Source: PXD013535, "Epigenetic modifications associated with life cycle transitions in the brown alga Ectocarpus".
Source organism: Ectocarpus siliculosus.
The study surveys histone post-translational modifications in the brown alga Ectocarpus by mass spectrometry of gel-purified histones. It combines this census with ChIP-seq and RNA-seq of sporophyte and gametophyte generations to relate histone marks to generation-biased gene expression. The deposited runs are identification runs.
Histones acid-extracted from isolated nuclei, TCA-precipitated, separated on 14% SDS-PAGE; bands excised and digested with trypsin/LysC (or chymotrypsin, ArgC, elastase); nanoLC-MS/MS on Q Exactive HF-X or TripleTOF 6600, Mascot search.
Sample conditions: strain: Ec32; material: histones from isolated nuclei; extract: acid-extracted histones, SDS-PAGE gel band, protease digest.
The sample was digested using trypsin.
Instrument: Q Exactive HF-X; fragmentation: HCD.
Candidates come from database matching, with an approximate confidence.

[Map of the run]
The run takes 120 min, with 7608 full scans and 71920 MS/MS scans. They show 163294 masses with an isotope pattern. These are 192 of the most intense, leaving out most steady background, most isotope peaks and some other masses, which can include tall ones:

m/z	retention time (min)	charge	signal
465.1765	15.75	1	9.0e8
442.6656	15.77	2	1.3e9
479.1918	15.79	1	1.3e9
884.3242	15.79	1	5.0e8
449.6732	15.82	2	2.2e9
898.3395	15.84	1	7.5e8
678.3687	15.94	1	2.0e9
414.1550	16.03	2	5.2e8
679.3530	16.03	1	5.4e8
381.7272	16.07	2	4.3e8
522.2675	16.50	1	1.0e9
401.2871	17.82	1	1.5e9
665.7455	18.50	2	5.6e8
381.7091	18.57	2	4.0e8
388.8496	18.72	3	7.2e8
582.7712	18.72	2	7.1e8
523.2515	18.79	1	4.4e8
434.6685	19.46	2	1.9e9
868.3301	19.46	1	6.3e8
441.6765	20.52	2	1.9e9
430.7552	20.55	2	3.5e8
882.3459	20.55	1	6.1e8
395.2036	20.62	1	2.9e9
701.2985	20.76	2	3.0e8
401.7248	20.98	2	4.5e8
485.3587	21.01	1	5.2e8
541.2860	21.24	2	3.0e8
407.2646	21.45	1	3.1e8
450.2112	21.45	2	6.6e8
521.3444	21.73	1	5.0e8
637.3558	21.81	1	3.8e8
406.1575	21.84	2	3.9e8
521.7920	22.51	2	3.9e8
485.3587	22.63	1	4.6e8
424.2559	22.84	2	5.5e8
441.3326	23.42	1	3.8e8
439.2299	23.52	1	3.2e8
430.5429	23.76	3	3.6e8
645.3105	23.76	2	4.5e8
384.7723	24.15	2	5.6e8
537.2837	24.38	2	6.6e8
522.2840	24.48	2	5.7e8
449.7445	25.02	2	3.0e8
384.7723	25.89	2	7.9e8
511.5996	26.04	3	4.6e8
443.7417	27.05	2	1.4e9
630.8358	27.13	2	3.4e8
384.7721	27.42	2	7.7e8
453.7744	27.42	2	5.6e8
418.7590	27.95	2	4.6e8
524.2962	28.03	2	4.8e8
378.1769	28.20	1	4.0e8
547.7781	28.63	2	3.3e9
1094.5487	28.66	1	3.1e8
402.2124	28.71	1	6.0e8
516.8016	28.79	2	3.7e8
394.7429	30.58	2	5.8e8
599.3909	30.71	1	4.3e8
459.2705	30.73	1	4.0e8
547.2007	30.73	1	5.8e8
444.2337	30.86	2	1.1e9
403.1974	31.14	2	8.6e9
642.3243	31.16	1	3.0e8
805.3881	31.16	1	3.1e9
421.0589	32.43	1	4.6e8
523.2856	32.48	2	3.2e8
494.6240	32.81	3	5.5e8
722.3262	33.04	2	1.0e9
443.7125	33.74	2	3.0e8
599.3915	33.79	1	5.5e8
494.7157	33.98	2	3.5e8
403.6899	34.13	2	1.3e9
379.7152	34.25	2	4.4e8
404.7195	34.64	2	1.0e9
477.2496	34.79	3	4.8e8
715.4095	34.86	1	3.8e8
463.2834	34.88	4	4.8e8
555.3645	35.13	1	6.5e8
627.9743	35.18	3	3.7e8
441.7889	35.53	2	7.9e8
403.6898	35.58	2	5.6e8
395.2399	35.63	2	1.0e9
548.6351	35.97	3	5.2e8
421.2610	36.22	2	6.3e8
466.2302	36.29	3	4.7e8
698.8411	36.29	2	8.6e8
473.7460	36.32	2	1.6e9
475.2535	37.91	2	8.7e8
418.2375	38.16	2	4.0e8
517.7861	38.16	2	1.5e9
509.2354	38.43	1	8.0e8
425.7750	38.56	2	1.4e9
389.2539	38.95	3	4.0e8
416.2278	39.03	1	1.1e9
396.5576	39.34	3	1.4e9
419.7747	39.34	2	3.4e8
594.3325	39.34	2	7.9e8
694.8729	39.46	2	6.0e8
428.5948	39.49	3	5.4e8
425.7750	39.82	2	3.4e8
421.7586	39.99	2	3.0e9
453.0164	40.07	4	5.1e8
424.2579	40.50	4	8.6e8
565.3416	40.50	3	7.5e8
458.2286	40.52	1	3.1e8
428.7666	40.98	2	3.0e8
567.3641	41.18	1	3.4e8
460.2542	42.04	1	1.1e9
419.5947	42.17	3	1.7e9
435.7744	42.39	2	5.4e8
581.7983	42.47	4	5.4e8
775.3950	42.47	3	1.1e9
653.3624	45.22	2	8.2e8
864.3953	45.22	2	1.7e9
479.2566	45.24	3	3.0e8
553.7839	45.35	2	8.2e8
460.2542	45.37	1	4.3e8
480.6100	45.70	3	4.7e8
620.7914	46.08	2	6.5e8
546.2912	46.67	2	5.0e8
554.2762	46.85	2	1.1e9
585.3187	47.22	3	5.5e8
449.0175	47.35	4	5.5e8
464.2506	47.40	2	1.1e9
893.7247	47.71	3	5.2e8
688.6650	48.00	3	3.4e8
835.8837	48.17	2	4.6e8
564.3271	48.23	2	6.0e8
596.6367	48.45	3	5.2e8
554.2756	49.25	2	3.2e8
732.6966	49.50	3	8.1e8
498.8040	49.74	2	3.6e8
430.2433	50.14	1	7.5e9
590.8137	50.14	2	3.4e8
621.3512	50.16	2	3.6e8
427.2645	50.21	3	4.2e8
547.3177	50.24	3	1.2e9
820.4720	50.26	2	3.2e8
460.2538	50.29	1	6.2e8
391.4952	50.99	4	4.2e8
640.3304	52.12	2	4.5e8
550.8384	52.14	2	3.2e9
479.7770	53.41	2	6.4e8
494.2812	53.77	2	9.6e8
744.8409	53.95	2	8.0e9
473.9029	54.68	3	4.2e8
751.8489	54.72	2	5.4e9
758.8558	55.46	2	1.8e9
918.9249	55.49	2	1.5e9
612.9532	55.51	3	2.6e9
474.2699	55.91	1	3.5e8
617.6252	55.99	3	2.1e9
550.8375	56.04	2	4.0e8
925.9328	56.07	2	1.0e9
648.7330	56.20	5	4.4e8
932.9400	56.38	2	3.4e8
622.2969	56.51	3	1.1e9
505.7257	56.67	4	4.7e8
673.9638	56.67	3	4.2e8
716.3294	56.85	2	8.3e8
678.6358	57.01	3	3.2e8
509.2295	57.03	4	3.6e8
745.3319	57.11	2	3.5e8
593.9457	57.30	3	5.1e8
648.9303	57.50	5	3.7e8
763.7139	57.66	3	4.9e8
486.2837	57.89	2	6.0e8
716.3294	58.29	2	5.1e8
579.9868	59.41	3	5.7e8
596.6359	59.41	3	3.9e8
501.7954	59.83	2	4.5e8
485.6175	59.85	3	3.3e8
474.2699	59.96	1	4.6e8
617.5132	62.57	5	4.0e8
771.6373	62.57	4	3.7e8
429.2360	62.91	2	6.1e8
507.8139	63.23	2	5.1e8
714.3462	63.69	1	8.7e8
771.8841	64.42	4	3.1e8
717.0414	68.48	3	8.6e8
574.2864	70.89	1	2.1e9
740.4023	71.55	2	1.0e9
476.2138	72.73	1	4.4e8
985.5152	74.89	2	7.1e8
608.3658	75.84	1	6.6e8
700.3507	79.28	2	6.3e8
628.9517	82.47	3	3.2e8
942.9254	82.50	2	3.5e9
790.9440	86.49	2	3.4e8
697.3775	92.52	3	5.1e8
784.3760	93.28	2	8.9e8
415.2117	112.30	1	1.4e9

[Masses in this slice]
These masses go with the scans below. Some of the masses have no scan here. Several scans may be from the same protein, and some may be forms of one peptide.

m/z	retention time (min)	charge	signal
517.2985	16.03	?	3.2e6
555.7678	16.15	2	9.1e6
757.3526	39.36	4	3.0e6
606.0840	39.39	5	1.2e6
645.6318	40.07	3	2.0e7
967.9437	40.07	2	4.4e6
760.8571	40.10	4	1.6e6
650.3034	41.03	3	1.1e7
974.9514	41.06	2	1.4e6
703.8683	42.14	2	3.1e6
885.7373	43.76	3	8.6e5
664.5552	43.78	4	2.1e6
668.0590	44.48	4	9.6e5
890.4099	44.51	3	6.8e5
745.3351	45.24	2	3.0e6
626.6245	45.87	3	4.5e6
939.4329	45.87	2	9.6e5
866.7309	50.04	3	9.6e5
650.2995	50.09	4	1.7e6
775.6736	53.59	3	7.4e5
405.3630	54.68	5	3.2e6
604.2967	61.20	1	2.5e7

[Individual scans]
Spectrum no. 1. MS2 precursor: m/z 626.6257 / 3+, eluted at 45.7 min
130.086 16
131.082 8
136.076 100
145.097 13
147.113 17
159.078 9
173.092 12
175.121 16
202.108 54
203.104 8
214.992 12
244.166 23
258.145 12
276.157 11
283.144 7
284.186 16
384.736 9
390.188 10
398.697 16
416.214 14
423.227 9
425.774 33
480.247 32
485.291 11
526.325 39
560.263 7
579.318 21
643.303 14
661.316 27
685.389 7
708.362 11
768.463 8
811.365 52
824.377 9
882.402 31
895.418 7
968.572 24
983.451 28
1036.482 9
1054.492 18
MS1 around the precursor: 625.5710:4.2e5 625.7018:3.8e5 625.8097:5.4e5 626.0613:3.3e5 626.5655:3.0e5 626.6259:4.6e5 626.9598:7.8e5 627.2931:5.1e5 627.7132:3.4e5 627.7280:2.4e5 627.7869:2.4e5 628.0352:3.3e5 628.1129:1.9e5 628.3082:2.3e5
Best match: TTKDNTYATACEVGFEK
Match confidence: 99%
From: Alkaline phosphatase (Esi_0016_0048, D7FLI4)
Peak assignments: {"147.113": "y1+ +K", "276.157": "y2+ +E", "423.227": "y3+ +F", "480.247": "y4+ +G", "579.318": "y5+ +V", "708.362": "y6+ +E", "811.365": "y7+ +C", "882.402": "y8+ +A", "983.451": "y9+ +T", "1054.492": "y10+ +A", "203.104": "b2+ +TT", "560.263": "b5+ +KDN", "661.316": "b6+ +T", "824.377": "b7+ +Y", "895.418": "b8+ +A", "130.086": "y1-NH3+", "258.145": "y2-H2O+", "1036.482": "y10-H2O+", "643.303": "b6-H2O+", "145.097": "int AT-CO", "173.092": "int AT", "136.076": "immonium Y"}

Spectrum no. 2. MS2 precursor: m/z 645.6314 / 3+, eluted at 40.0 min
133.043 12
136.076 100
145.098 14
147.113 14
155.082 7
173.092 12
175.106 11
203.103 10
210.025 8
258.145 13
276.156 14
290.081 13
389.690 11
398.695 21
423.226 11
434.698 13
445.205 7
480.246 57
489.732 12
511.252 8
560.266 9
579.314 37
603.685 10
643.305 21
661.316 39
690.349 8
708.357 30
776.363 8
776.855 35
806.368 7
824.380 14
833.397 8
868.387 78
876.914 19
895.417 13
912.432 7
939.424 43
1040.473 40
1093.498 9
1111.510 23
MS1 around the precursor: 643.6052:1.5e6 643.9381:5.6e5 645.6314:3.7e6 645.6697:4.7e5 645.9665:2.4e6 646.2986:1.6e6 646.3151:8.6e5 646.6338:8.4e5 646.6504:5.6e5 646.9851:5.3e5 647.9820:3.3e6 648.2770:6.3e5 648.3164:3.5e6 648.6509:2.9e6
Compared with scan 1, the neutral mass is about 57.02 Da heavier. The peaks in common include scan 1's b7+, b8+, y1+, y2+, y3+, y4+, y5+ and y6+. Shifted by that mass: that scan's y7+ to 868.387, y8+ to 939.424, y9+ to 1040.473, y10+ to 1111.510.
Best match: TTKDNTYATAC[Carbamidomethyl]EVGFEK
Match confidence: 99%
From: Alkaline phosphatase (Esi_0016_0048, D7FLI4)
Peak assignments: {"147.113": "y1+ +K", "276.156": "y2+ +E", "423.226": "y3+ +F", "480.246": "y4+ +G", "579.314": "y5+ +V", "708.357": "y6+ +E", "868.387": "y7+ +C[Carbamidomethyl]", "434.698": "y7++", "939.424": "y8+ +A", "1040.473": "y9+ +T", "1111.510": "y10+ +A", "203.103": "b2+ +TT", "560.266": "b5+ +KDN", "661.316": "b6+ +T", "824.380": "b7+ +Y", "895.417": "b8+ +A", "258.145": "y2-H2O+", "690.349": "y6-H2O+", "1093.498": "y10-H2O+", "643.305": "b6-H2O+", "806.368": "b7-H2O+", "489.732": "b9-H2O++", "175.106": "a2+", "145.098": "int AT-CO", "155.082": "int AT-H2O", "173.092": "int AT", "290.081": "int C[Carbamidomethyl]E", "133.043": "immonium C(cam)", "136.076": "immonium Y"}

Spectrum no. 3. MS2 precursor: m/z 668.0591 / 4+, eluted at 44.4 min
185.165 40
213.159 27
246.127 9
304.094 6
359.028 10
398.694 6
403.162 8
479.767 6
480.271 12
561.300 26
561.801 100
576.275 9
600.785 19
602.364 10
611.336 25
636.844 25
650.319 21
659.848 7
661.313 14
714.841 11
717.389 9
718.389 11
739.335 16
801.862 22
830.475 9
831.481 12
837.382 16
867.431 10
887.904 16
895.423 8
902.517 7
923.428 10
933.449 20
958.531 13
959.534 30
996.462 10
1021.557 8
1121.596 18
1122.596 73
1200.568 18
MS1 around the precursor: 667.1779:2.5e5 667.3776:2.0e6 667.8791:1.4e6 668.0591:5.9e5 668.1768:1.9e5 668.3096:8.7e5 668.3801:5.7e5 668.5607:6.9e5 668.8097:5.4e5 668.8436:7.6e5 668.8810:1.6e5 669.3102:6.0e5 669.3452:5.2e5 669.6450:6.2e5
Against scan 2, the neutral mass is about 734.33 Da heavier. Recurring here: scan 2's b6+ and b8+. Moved by the same mass, divided by the ion's charge: that scan's y7++ to 801.862 (y13++ here).
Best match: TTKDNTYATAC[Carbamidomethyl]E[Methyl]VGFEKYNTADR
Match confidence: 98%
From: Alkaline phosphatase (Esi_0016_0048, D7FLI4)
Peak assignments: {"576.275": "y5+", "739.335": "y6+ +Y", "867.431": "y7+ +K", "1200.568": "y10+ +GFE", "600.785": "y10++", "650.319": "y11++ +V", "801.862": "y13++ +C[Carbamidomethyl]E[Methyl]", "887.904": "y15++ +TA", "923.428": "y16++ +A", "661.313": "b6+", "895.423": "b8+ +YA", "996.462": "b9+ +T", "837.382": "b15++", "403.162": "int C[Carbamidomethyl]E[Methyl]V"}
Probable co-eluting peptide: IVYGALDKVAER/2 at m/z 667.38, with b2+ 213.159, y5+ 602.364, y6+ 717.389, y7+ 830.475, y9+ 958.531, y10+ 1121.596

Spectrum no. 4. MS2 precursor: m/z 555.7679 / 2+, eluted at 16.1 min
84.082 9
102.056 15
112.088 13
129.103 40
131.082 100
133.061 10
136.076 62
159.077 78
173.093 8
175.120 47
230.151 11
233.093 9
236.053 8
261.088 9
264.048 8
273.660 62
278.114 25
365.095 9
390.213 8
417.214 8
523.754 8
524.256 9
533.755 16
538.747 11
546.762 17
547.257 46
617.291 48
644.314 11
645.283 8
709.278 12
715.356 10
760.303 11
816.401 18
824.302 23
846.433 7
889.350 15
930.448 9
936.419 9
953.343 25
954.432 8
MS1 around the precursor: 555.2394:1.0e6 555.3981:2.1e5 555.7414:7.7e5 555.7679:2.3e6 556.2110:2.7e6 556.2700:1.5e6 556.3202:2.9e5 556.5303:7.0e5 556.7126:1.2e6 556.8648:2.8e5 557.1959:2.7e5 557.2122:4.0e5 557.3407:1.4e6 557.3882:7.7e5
Best match: YNTADRTNR
Match confidence: 80%
From: Alkaline phosphatase (Esi_0016_0048, D7FLI4), if the peptide is right
Peak assignments: {"175.120": "y1+ +R", "390.213": "y3+ +TN", "273.660": "y4++ +R", "417.214": "y7++ +TAD", "278.114": "b2+ +YN", "936.419": "b8+", "644.314": "y5-NH3+", "715.356": "y6-NH3+", "816.401": "y7-NH3+", "930.448": "y8-NH3+", "261.088": "b2-NH3+", "546.762": "prec-H2O++", "547.257": "prec-NH3++", "112.088": "immonium R-NH3", "136.076": "immonium Y"}

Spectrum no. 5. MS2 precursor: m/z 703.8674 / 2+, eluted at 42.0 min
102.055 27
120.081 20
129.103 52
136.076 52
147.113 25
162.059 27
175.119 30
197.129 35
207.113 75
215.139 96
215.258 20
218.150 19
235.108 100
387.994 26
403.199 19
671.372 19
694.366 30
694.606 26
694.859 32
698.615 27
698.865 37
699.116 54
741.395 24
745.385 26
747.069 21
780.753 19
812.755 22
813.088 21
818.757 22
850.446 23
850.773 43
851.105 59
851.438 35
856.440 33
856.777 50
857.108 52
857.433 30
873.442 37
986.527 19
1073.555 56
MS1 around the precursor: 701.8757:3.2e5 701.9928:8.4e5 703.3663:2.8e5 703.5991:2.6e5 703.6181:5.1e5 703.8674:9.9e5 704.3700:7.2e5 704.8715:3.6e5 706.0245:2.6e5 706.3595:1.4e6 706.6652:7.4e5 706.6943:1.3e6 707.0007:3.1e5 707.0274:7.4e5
Best match: AYVSLQENNAVAK
Match confidence: 99%
From: Alkaline phosphatase (Esi_0016_0048, D7FLI4)
Peak assignments: {"147.113": "y1+ +K", "218.150": "y2+ +A", "745.385": "y7+", "873.442": "y8+ +Q", "986.527": "y9+ +L", "1073.555": "y10+ +S", "235.108": "b2+ +AY", "129.103": "y1-H2O+", "403.199": "b4-H2O+", "207.113": "a2+", "694.859": "prec-H2O++", "102.055": "immonium E", "136.076": "immonium Y"}

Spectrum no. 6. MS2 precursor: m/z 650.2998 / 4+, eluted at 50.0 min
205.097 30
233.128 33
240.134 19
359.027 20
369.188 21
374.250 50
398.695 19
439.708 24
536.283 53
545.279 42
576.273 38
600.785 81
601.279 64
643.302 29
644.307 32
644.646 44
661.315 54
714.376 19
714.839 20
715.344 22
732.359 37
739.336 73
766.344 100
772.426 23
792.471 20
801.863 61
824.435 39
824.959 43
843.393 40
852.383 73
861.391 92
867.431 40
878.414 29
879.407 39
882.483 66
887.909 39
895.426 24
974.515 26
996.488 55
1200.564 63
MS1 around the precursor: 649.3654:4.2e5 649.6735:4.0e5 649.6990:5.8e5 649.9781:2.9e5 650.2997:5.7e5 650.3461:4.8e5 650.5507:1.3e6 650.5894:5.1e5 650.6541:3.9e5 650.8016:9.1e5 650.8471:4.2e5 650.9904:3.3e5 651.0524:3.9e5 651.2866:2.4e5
Relative to scan 3, the neutral mass is about 71.04 Da lighter. Shared peaks include scan 3's b6+, y5+, y6+, y7+, y10+ and y10++. Shifted by that mass, divided by the ion's charge: scan 3's b15++ to 801.863, y13++ to 766.344, y15++ to 852.383, y16++ to 887.909.
Best match: TTKDNTYATACEVGFEKYNTADR
Match confidence: 90%
From: Alkaline phosphatase (Esi_0016_0048, D7FLI4)
Peak assignments: {"576.273": "y5+", "739.336": "y6+ +Y", "867.431": "y7+ +K", "1200.564": "y10+ +GFE", "600.785": "y10++", "714.839": "y12++ +EV", "766.344": "y13++ +C", "852.383": "y15++ +TA", "887.909": "y16++ +A", "661.315": "b6+", "801.863": "b15++", "643.302": "b6-H2O+", "205.097": "int GF", "715.344": "y12++ iso1"}

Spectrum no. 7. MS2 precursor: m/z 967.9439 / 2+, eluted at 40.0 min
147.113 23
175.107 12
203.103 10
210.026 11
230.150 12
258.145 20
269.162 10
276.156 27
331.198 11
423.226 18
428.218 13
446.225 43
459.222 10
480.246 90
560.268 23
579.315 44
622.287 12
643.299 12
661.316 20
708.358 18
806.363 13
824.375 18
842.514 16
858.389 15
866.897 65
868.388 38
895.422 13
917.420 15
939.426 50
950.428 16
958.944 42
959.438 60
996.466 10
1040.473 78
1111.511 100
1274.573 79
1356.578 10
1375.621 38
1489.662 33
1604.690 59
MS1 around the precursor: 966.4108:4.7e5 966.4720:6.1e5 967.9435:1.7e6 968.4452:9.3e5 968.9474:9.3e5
The same neutral mass as scan 2, in a different charge state and at about the same time. Shared peaks include scan 2's y3+, y4+, y5+, y6+, y7+, y8+, y9+ and y10+.
Best match: TTKDNTYATAC[Carbamidomethyl]EVGFEK
Match confidence: 99%
From: Alkaline phosphatase (Esi_0016_0048, D7FLI4)
Peak assignments: {"147.113": "y1+ +K", "276.156": "y2+ +E", "423.226": "y3+ +F", "480.246": "y4+ +G", "579.315": "y5+ +V", "708.358": "y6+ +E", "868.388": "y7+ +C[Carbamidomethyl]", "939.426": "y8+ +A", "1040.473": "y9+ +T", "1111.511": "y10+ +A", "1274.573": "y11+ +Y", "1375.621": "y12+ +T", "1489.662": "y13+ +N", "1604.690": "y14+ +D", "866.897": "y15++ +K", "917.420": "y16++ +T", "203.103": "b2+ +TT", "331.198": "b3+ +K", "446.225": "b4+ +D", "560.268": "b5+ +N", "661.316": "b6+ +T", "824.375": "b7+ +Y", "895.422": "b8+ +A", "996.466": "b9+ +T", "1356.578": "b12+ +AC[Carbamidomethyl]E", "258.145": "y2-H2O+", "858.389": "y15-NH3++", "428.218": "b4-H2O+", "806.363": "b7-H2O+", "175.107": "a2+", "958.944": "prec-H2O++", "959.438": "prec-NH3++", "230.150": "int TK", "459.222": "int TKDN"}

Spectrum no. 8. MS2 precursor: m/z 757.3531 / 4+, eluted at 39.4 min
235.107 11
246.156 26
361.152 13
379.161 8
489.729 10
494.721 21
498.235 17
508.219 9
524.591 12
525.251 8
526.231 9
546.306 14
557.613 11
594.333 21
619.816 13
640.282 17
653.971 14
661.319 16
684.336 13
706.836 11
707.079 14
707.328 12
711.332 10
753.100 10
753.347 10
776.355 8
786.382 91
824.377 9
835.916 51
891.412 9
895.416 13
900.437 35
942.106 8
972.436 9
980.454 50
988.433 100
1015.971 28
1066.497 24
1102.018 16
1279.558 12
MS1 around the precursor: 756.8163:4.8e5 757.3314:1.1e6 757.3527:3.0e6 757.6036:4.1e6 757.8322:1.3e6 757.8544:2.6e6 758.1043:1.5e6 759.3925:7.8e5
Against scan 6, this peptide measures about 428.21 Da heavier. The peaks in common include scan 6's b6+. Moved by the same mass, divided by the ion's charge: that scan's y13++ to 980.454 (y16++ here), y15++ to 1066.497 (y18++ here), y16++ to 1102.018 (y19++ here).
Best match: TTKDNTYATAC[Carbamidomethyl]EVGFEKYNTADRTNR
Match confidence: 90%
From: Alkaline phosphatase (Esi_0016_0048, D7FLI4)
Peak assignments: {"546.306": "y4+", "619.816": "y10++", "684.336": "y11++ +E", "786.382": "y13++ +GF", "524.591": "y13+++", "835.916": "y14++ +V", "557.613": "y14+++", "900.437": "y15++ +E", "980.454": "y16++ +C[Carbamidomethyl]", "653.971": "y16+++", "1015.971": "y17++ +A", "1066.497": "y18++ +T", "711.332": "y18+++", "1102.018": "y19++ +A", "942.106": "y24+++", "661.319": "b6+", "824.377": "b7+ +Y", "895.416": "b8+ +A", "489.729": "b9-H2O++", "525.251": "b10-H2O++", "753.100": "prec-NH3++++", "753.347": "prec-NH3++++ iso1"}
Probable co-eluting peptide: SFSGFPDDDGKDAR/2 at m/z 757.33, with b2+ 235.107, y2+ 246.156, b4+ 379.161, b5+ 526.231, y7+ 776.355, y9+ 988.433, y12+ 1279.558

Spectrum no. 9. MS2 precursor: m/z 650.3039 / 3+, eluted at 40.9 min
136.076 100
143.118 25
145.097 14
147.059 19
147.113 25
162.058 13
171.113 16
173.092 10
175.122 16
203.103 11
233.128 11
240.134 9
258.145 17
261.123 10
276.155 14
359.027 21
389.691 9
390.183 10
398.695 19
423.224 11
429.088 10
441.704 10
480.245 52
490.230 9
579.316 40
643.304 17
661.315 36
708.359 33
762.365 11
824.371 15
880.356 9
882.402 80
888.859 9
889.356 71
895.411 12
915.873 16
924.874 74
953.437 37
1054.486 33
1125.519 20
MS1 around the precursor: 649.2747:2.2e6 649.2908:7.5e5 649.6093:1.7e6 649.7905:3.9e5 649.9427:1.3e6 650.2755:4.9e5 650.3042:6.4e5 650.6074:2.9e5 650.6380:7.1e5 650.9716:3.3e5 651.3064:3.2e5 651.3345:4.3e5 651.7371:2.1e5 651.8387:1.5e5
Relative to scan 7, this peptide measures about 14.02 Da heavier. The peaks in common include scan 7's b7+, b8+, y1+, y2+, y3+, y4+, y5+ and y6+. Moved by the same mass: that scan's y7+ to 882.402, y8+ to 953.437, y9+ to 1054.486, y10+ to 1125.519.
Best match: TTKDNTYATAC[Propionamide]EVGFEK
Match confidence: 90%
From: Alkaline phosphatase (Esi_0016_0048, D7FLI4)
Peak assignments: {"147.113": "y1+ +K", "276.155": "y2+ +E", "423.224": "y3+ +F", "480.245": "y4+ +G", "579.316": "y5+ +V", "708.359": "y6+ +E", "882.402": "y7+ +C[Propionamide]", "441.704": "y7++", "953.437": "y8+ +A", "1054.486": "y9+ +T", "1125.519": "y10+ +A", "203.103": "b2+ +TT", "661.315": "b6+", "824.371": "b7+ +Y", "895.411": "b8+ +A", "258.145": "y2-H2O+", "643.304": "b6-H2O+", "145.097": "int AT-CO", "173.092": "int AT", "136.076": "immonium Y"}

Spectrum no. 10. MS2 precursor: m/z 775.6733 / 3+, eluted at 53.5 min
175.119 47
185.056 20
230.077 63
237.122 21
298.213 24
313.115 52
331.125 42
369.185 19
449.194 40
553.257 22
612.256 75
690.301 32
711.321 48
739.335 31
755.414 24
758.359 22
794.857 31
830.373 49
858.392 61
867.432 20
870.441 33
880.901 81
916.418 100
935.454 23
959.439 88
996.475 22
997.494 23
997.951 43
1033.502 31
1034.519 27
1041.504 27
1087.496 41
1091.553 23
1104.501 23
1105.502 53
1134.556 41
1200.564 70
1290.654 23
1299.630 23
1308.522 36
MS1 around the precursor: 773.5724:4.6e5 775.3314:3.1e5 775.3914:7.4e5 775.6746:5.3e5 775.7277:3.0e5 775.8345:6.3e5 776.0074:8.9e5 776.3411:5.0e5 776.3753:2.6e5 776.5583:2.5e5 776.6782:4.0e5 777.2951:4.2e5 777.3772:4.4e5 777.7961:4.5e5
Against scan 6, this peptide measures about 273.17 Da lighter. Recurring here: scan 6's y6+, y7+ and y10+.
Best match: DNTYATAC[Carbamidomethyl]EVGFEKYNTADR
Match confidence: 99%
From: Alkaline phosphatase (Esi_0016_0048, D7FLI4)
Peak assignments: {"175.119": "y1+ +R", "739.335": "y6+", "867.432": "y7+ +K", "996.475": "y8+ +E", "1200.564": "y10+ +GF", "1299.630": "y11+ +V", "794.857": "y13++ +C[Carbamidomethyl]E", "830.373": "y14++ +A", "880.901": "y15++ +T", "916.418": "y16++ +A", "997.951": "y17++ +Y", "1105.502": "y19++ +NT", "230.077": "b2+ +DN", "331.125": "b3+ +T", "313.115": "b3-H2O+"}

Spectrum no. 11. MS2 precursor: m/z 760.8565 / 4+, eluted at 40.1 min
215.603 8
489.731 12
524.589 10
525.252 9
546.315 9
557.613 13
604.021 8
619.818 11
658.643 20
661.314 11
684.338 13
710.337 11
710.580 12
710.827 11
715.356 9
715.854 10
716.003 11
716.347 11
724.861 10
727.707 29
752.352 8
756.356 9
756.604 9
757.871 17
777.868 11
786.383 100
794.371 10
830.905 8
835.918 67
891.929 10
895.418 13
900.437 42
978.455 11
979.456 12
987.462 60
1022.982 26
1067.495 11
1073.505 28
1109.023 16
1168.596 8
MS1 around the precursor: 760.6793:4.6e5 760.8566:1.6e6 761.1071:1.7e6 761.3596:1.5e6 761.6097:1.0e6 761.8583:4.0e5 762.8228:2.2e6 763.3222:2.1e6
Against scan 8, the neutral mass is about 14.01 Da heavier. Recurring here: scan 8's b8+, y4+, y10++, y11++, y13++, y13+++, y14++ and y14+++. Shifted by that mass, divided by the ion's charge: scan 8's y16++ to 987.462, y16+++ to 658.643, y17++ to 1022.982, y18++ to 1073.505, y18+++ to 716.003.
Best match: TTKDNTYATAC[Carbamidomethyl]E[Methyl]VGFEKYNTADRTNR
Match confidence: 90%
From: Alkaline phosphatase (Esi_0016_0048, D7FLI4)
Peak assignments: {"546.315": "y4+", "619.818": "y10++", "684.338": "y11++ +E", "757.871": "y12++ +F", "786.383": "y13++ +G", "524.589": "y13+++", "835.918": "y14++ +V", "557.613": "y14+++", "987.462": "y16++ +C[Carbamidomethyl]E[Methyl]", "658.643": "y16+++", "1022.982": "y17++ +A", "1073.505": "y18++ +T", "716.003": "y18+++", "1109.023": "y19++ +A", "710.337": "y24++++", "661.314": "b6+", "895.418": "b8+ +YA", "1067.495": "b10+ +TA", "715.356": "y6-NH3+", "777.868": "y13-NH3++", "978.455": "b9-H2O+", "489.731": "b9-H2O++", "525.252": "b10-H2O++", "756.356": "prec-H2O++++", "756.604": "prec-NH3++++", "979.456": "b9-H2O+ iso1"}

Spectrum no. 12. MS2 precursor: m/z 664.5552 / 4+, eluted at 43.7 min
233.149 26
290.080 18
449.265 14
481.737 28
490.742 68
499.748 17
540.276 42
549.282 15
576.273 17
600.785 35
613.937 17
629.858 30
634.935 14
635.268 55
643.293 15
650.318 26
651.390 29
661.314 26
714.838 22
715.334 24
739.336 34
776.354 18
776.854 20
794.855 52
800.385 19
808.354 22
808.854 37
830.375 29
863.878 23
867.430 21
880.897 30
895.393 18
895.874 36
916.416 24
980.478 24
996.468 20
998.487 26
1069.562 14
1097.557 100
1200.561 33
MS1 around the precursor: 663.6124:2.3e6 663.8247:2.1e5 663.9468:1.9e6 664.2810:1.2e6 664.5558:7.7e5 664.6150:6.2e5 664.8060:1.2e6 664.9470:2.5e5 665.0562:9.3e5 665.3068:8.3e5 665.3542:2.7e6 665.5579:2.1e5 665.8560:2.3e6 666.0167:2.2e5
Relative to scan 6, this peptide measures about 57.02 Da heavier. Recurring here: that scan's b6+, y5+, y6+, y7+, y10+, y10++ and y12++. Moved by the same mass, divided by the ion's charge: that scan's b15++ to 830.375, y13++ to 794.855, y15++ to 880.897, y16++ to 916.416.
Best match: TTKDNTYATAC[Carbamidomethyl]EVGFEKYNTADR
Match confidence: 99%
From: Alkaline phosphatase (Esi_0016_0048, D7FLI4)
Peak assignments: {"576.273": "y5+", "739.336": "y6+ +Y", "867.430": "y7+ +K", "1200.561": "y10+ +GFE", "600.785": "y10++", "650.318": "y11++ +V", "714.838": "y12++ +E", "794.855": "y13++ +C[Carbamidomethyl]", "880.897": "y15++ +TA", "916.416": "y16++ +A", "661.314": "b6+", "996.468": "b9+ +YAT", "830.375": "b15++", "715.334": "y12++ iso1"}

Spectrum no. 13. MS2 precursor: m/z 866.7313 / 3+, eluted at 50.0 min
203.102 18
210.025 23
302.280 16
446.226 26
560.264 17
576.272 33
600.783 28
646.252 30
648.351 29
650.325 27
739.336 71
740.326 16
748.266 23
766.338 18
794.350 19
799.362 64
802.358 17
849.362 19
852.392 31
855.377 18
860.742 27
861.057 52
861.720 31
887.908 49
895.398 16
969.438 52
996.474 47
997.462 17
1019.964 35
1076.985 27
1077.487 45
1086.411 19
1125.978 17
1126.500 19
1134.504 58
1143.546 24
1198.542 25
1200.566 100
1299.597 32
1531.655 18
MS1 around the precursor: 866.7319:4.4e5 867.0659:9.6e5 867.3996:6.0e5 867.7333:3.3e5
Same neutral mass as scan 6, in a different charge state and at about the same time. The peaks in common include scan 6's y5+, y6+, y10+, y10++, y13++, y15++ and y16++.
Best match: TTKDNTYATACEVGFEKYNTADR
Match confidence: 99%
From: Alkaline phosphatase (Esi_0016_0048, D7FLI4)
Peak assignments: {"576.272": "y5+", "739.336": "y6+ +Y", "1143.546": "y9+ +FEK", "1200.566": "y10+ +G", "600.783": "y10++", "650.325": "y11++ +V", "1531.655": "y13+ +CE", "766.338": "y13++", "852.392": "y15++ +TA", "887.908": "y16++ +A", "969.438": "y17++ +Y", "1019.964": "y18++ +T", "1076.985": "y19++ +N", "1134.504": "y20++ +D", "1198.542": "y21++ +K", "799.362": "y21+++", "203.102": "b2+ +TT", "446.226": "b4+ +KD", "560.264": "b5+ +N", "895.398": "b8+ +TYA", "996.474": "b9+ +T", "1126.500": "y9-NH3+", "1125.978": "y20-NH3++", "860.742": "prec-H2O+++", "861.057": "prec-NH3+++", "1299.597": "prec++", "1077.487": "y19++ iso1"}

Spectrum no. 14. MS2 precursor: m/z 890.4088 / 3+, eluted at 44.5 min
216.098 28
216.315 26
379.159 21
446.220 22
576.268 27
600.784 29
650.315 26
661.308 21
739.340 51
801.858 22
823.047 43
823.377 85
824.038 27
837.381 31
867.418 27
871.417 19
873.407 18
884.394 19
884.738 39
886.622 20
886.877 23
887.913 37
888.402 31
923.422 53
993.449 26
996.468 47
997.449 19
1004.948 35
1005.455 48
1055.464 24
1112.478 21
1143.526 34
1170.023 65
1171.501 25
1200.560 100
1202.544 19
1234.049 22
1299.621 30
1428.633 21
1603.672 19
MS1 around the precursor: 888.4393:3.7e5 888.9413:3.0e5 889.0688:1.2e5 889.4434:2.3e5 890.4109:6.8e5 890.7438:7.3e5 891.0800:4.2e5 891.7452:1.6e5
The same neutral mass as scan 3, at another charge and at about the same time. The peaks in common include that scan's y6+, y7+, y10+, y10++, y11++, y13++, y15++ and y16++.
Best match: TTKDNTYATAC[Carbamidomethyl]E[Methyl]VGFEKYNTADR
Match confidence: 99%
From: Alkaline phosphatase (Esi_0016_0048, D7FLI4)
Peak assignments: {"576.268": "y5+", "739.340": "y6+ +Y", "867.418": "y7+ +K", "1143.526": "y9+ +FE", "1200.560": "y10+ +G", "600.784": "y10++", "1299.621": "y11+ +V", "650.315": "y11++", "801.858": "y13++ +C[Carbamidomethyl]E[Methyl]", "887.913": "y15++ +TA", "923.422": "y16++ +A", "1004.948": "y17++ +Y", "1055.464": "y18++ +T", "1112.478": "y19++ +N", "1170.023": "y20++ +D", "1234.049": "y21++ +K", "446.220": "b4+", "661.308": "b6+ +NT", "996.468": "b9+ +YAT", "837.381": "b15++", "884.394": "prec-H2O+++", "884.738": "prec-NH3+++", "216.098": "int NT", "379.159": "int NTY", "1005.455": "y17++ iso1"}

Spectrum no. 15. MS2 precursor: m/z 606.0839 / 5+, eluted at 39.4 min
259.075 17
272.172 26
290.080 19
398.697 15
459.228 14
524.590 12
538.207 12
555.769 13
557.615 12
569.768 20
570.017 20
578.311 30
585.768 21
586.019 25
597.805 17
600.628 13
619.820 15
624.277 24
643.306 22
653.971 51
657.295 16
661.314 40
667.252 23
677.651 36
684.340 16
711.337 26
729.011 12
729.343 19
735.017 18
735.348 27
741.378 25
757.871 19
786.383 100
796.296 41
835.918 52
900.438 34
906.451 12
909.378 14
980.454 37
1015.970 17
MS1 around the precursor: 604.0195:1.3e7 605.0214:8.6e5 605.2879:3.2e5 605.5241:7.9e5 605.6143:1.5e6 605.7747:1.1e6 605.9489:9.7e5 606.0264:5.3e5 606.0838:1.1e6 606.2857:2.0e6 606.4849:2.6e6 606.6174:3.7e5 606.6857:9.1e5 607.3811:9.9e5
The same neutral mass as scan 8, in a different charge state and at about the same time. The peaks in common include scan 8's y13+++, y14++, y14+++, y15++, y16++, y16+++, y17++ and y18+++.
Best match: TTKDNTYATAC[Carbamidomethyl]EVGFEKYNTADRTNR
Match confidence: 90%
From: Alkaline phosphatase (Esi_0016_0048, D7FLI4)
Peak assignments: {"555.769": "y9++", "619.820": "y10++ +K", "684.340": "y11++ +E", "757.871": "y12++ +F", "786.383": "y13++ +G", "524.590": "y13+++", "835.918": "y14++ +V", "557.615": "y14+++", "900.438": "y15++ +E", "600.628": "y15+++", "980.454": "y16++ +C[Carbamidomethyl]", "653.971": "y16+++", "1015.970": "y17++ +A", "677.651": "y17+++", "711.337": "y18+++ +T", "735.017": "y19+++ +A", "661.314": "b6+", "643.306": "b6-H2O+", "290.080": "int C[Carbamidomethyl]E", "735.348": "y19+++ iso1"}

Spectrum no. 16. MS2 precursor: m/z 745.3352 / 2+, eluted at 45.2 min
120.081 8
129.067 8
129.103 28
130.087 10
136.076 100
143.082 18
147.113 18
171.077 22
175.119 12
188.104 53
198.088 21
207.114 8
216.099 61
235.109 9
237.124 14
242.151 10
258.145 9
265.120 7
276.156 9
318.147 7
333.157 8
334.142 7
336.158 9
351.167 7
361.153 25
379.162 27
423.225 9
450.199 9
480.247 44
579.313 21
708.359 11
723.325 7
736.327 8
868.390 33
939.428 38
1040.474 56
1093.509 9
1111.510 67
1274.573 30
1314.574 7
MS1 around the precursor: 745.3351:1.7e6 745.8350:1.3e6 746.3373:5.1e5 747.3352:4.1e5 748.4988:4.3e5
Relative to scan 1, the neutral mass is about 388.20 Da lighter. Shared peaks include scan 1's y1+, y2+, y3+, y4+, y5+ and y6+.
Best match: NTYATAC[Carbamidomethyl]EVGFEK
Match confidence: 99%
From: Alkaline phosphatase (Esi_0016_0048, D7FLI4)
Peak assignments: {"147.113": "y1+ +K", "276.156": "y2+ +E", "423.225": "y3+ +F", "480.247": "y4+ +G", "579.313": "y5+ +V", "708.359": "y6+ +E", "868.390": "y7+ +C[Carbamidomethyl]", "939.428": "y8+ +A", "1040.474": "y9+ +T", "1111.510": "y10+ +A", "1274.573": "y11+ +Y", "216.099": "b2+ +NT", "379.162": "b3+ +Y", "450.199": "b4+ +A", "129.103": "y1-H2O+", "130.087": "y1-NH3+", "258.145": "y2-H2O+", "1093.509": "y10-H2O+", "198.088": "b2-H2O+", "361.153": "b3-H2O+", "188.104": "a2+", "351.167": "a3+", "736.327": "prec-H2O++", "207.114": "int YA-CO", "235.109": "int YA", "237.124": "int TY-CO", "265.120": "int TY", "318.147": "int TYA-H2O", "334.142": "int GFE", "336.158": "int TYA", "120.081": "immonium F", "136.076": "immonium Y"}

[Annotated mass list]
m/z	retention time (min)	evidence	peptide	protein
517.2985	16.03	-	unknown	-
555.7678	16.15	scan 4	YNTADRTNR (uncertain)	Alkaline phosphatase (D7FLI4), if the peptide is right
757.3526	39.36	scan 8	TTKDNTYATAC[Carbamidomethyl]EVGFEKYNTADRTNR	Alkaline phosphatase (D7FLI4)
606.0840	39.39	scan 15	TTKDNTYATAC[Carbamidomethyl]EVGFEKYNTADRTNR	Alkaline phosphatase (D7FLI4)
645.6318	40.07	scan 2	TTKDNTYATAC[Carbamidomethyl]EVGFEK	Alkaline phosphatase (D7FLI4)
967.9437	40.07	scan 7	TTKDNTYATAC[Carbamidomethyl]EVGFEK	Alkaline phosphatase (D7FLI4)
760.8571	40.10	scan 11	TTKDNTYATAC[Carbamidomethyl]E[Methyl]VGFEKYNTADRTNR	Alkaline phosphatase (D7FLI4)
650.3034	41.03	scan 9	TTKDNTYATAC[Propionamide]EVGFEK	Alkaline phosphatase (D7FLI4)
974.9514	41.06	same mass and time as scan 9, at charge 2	TTKDNTYATAC[Propionamide]EVGFEK	Alkaline phosphatase (D7FLI4)
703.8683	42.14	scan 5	AYVSLQENNAVAK	Alkaline phosphatase (D7FLI4)
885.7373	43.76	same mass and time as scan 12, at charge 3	TTKDNTYATAC[Carbamidomethyl]EVGFEKYNTADR	Alkaline phosphatase (D7FLI4)
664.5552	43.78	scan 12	TTKDNTYATAC[Carbamidomethyl]EVGFEKYNTADR	Alkaline phosphatase (D7FLI4)
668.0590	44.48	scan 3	TTKDNTYATAC[Carbamidomethyl]E[Methyl]VGFEKYNTADR	Alkaline phosphatase (D7FLI4)
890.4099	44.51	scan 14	TTKDNTYATAC[Carbamidomethyl]E[Methyl]VGFEKYNTADR	Alkaline phosphatase (D7FLI4)
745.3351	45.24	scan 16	NTYATAC[Carbamidomethyl]EVGFEK	Alkaline phosphatase (D7FLI4)
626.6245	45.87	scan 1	TTKDNTYATACEVGFEK	Alkaline phosphatase (D7FLI4)
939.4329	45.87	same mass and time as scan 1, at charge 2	TTKDNTYATACEVGFEK	Alkaline phosphatase (D7FLI4)
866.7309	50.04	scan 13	TTKDNTYATACEVGFEKYNTADR	Alkaline phosphatase (D7FLI4)
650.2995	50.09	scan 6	TTKDNTYATACEVGFEKYNTADR	Alkaline phosphatase (D7FLI4)
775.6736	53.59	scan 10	DNTYATAC[Carbamidomethyl]EVGFEKYNTADR	Alkaline phosphatase (D7FLI4)
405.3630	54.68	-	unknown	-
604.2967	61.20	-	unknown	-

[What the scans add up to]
- Scans 1, 2, 3, 5, 6, 7, 8, 9, 10, 11, 12, 13, 14, 15 and 16: 6 peptides of Alkaline phosphatase (Esi_0016_0048, D7FLI4). These scans cover residues 157-182 and 216-228 of its 503 residues. Scan 4 may belong here too.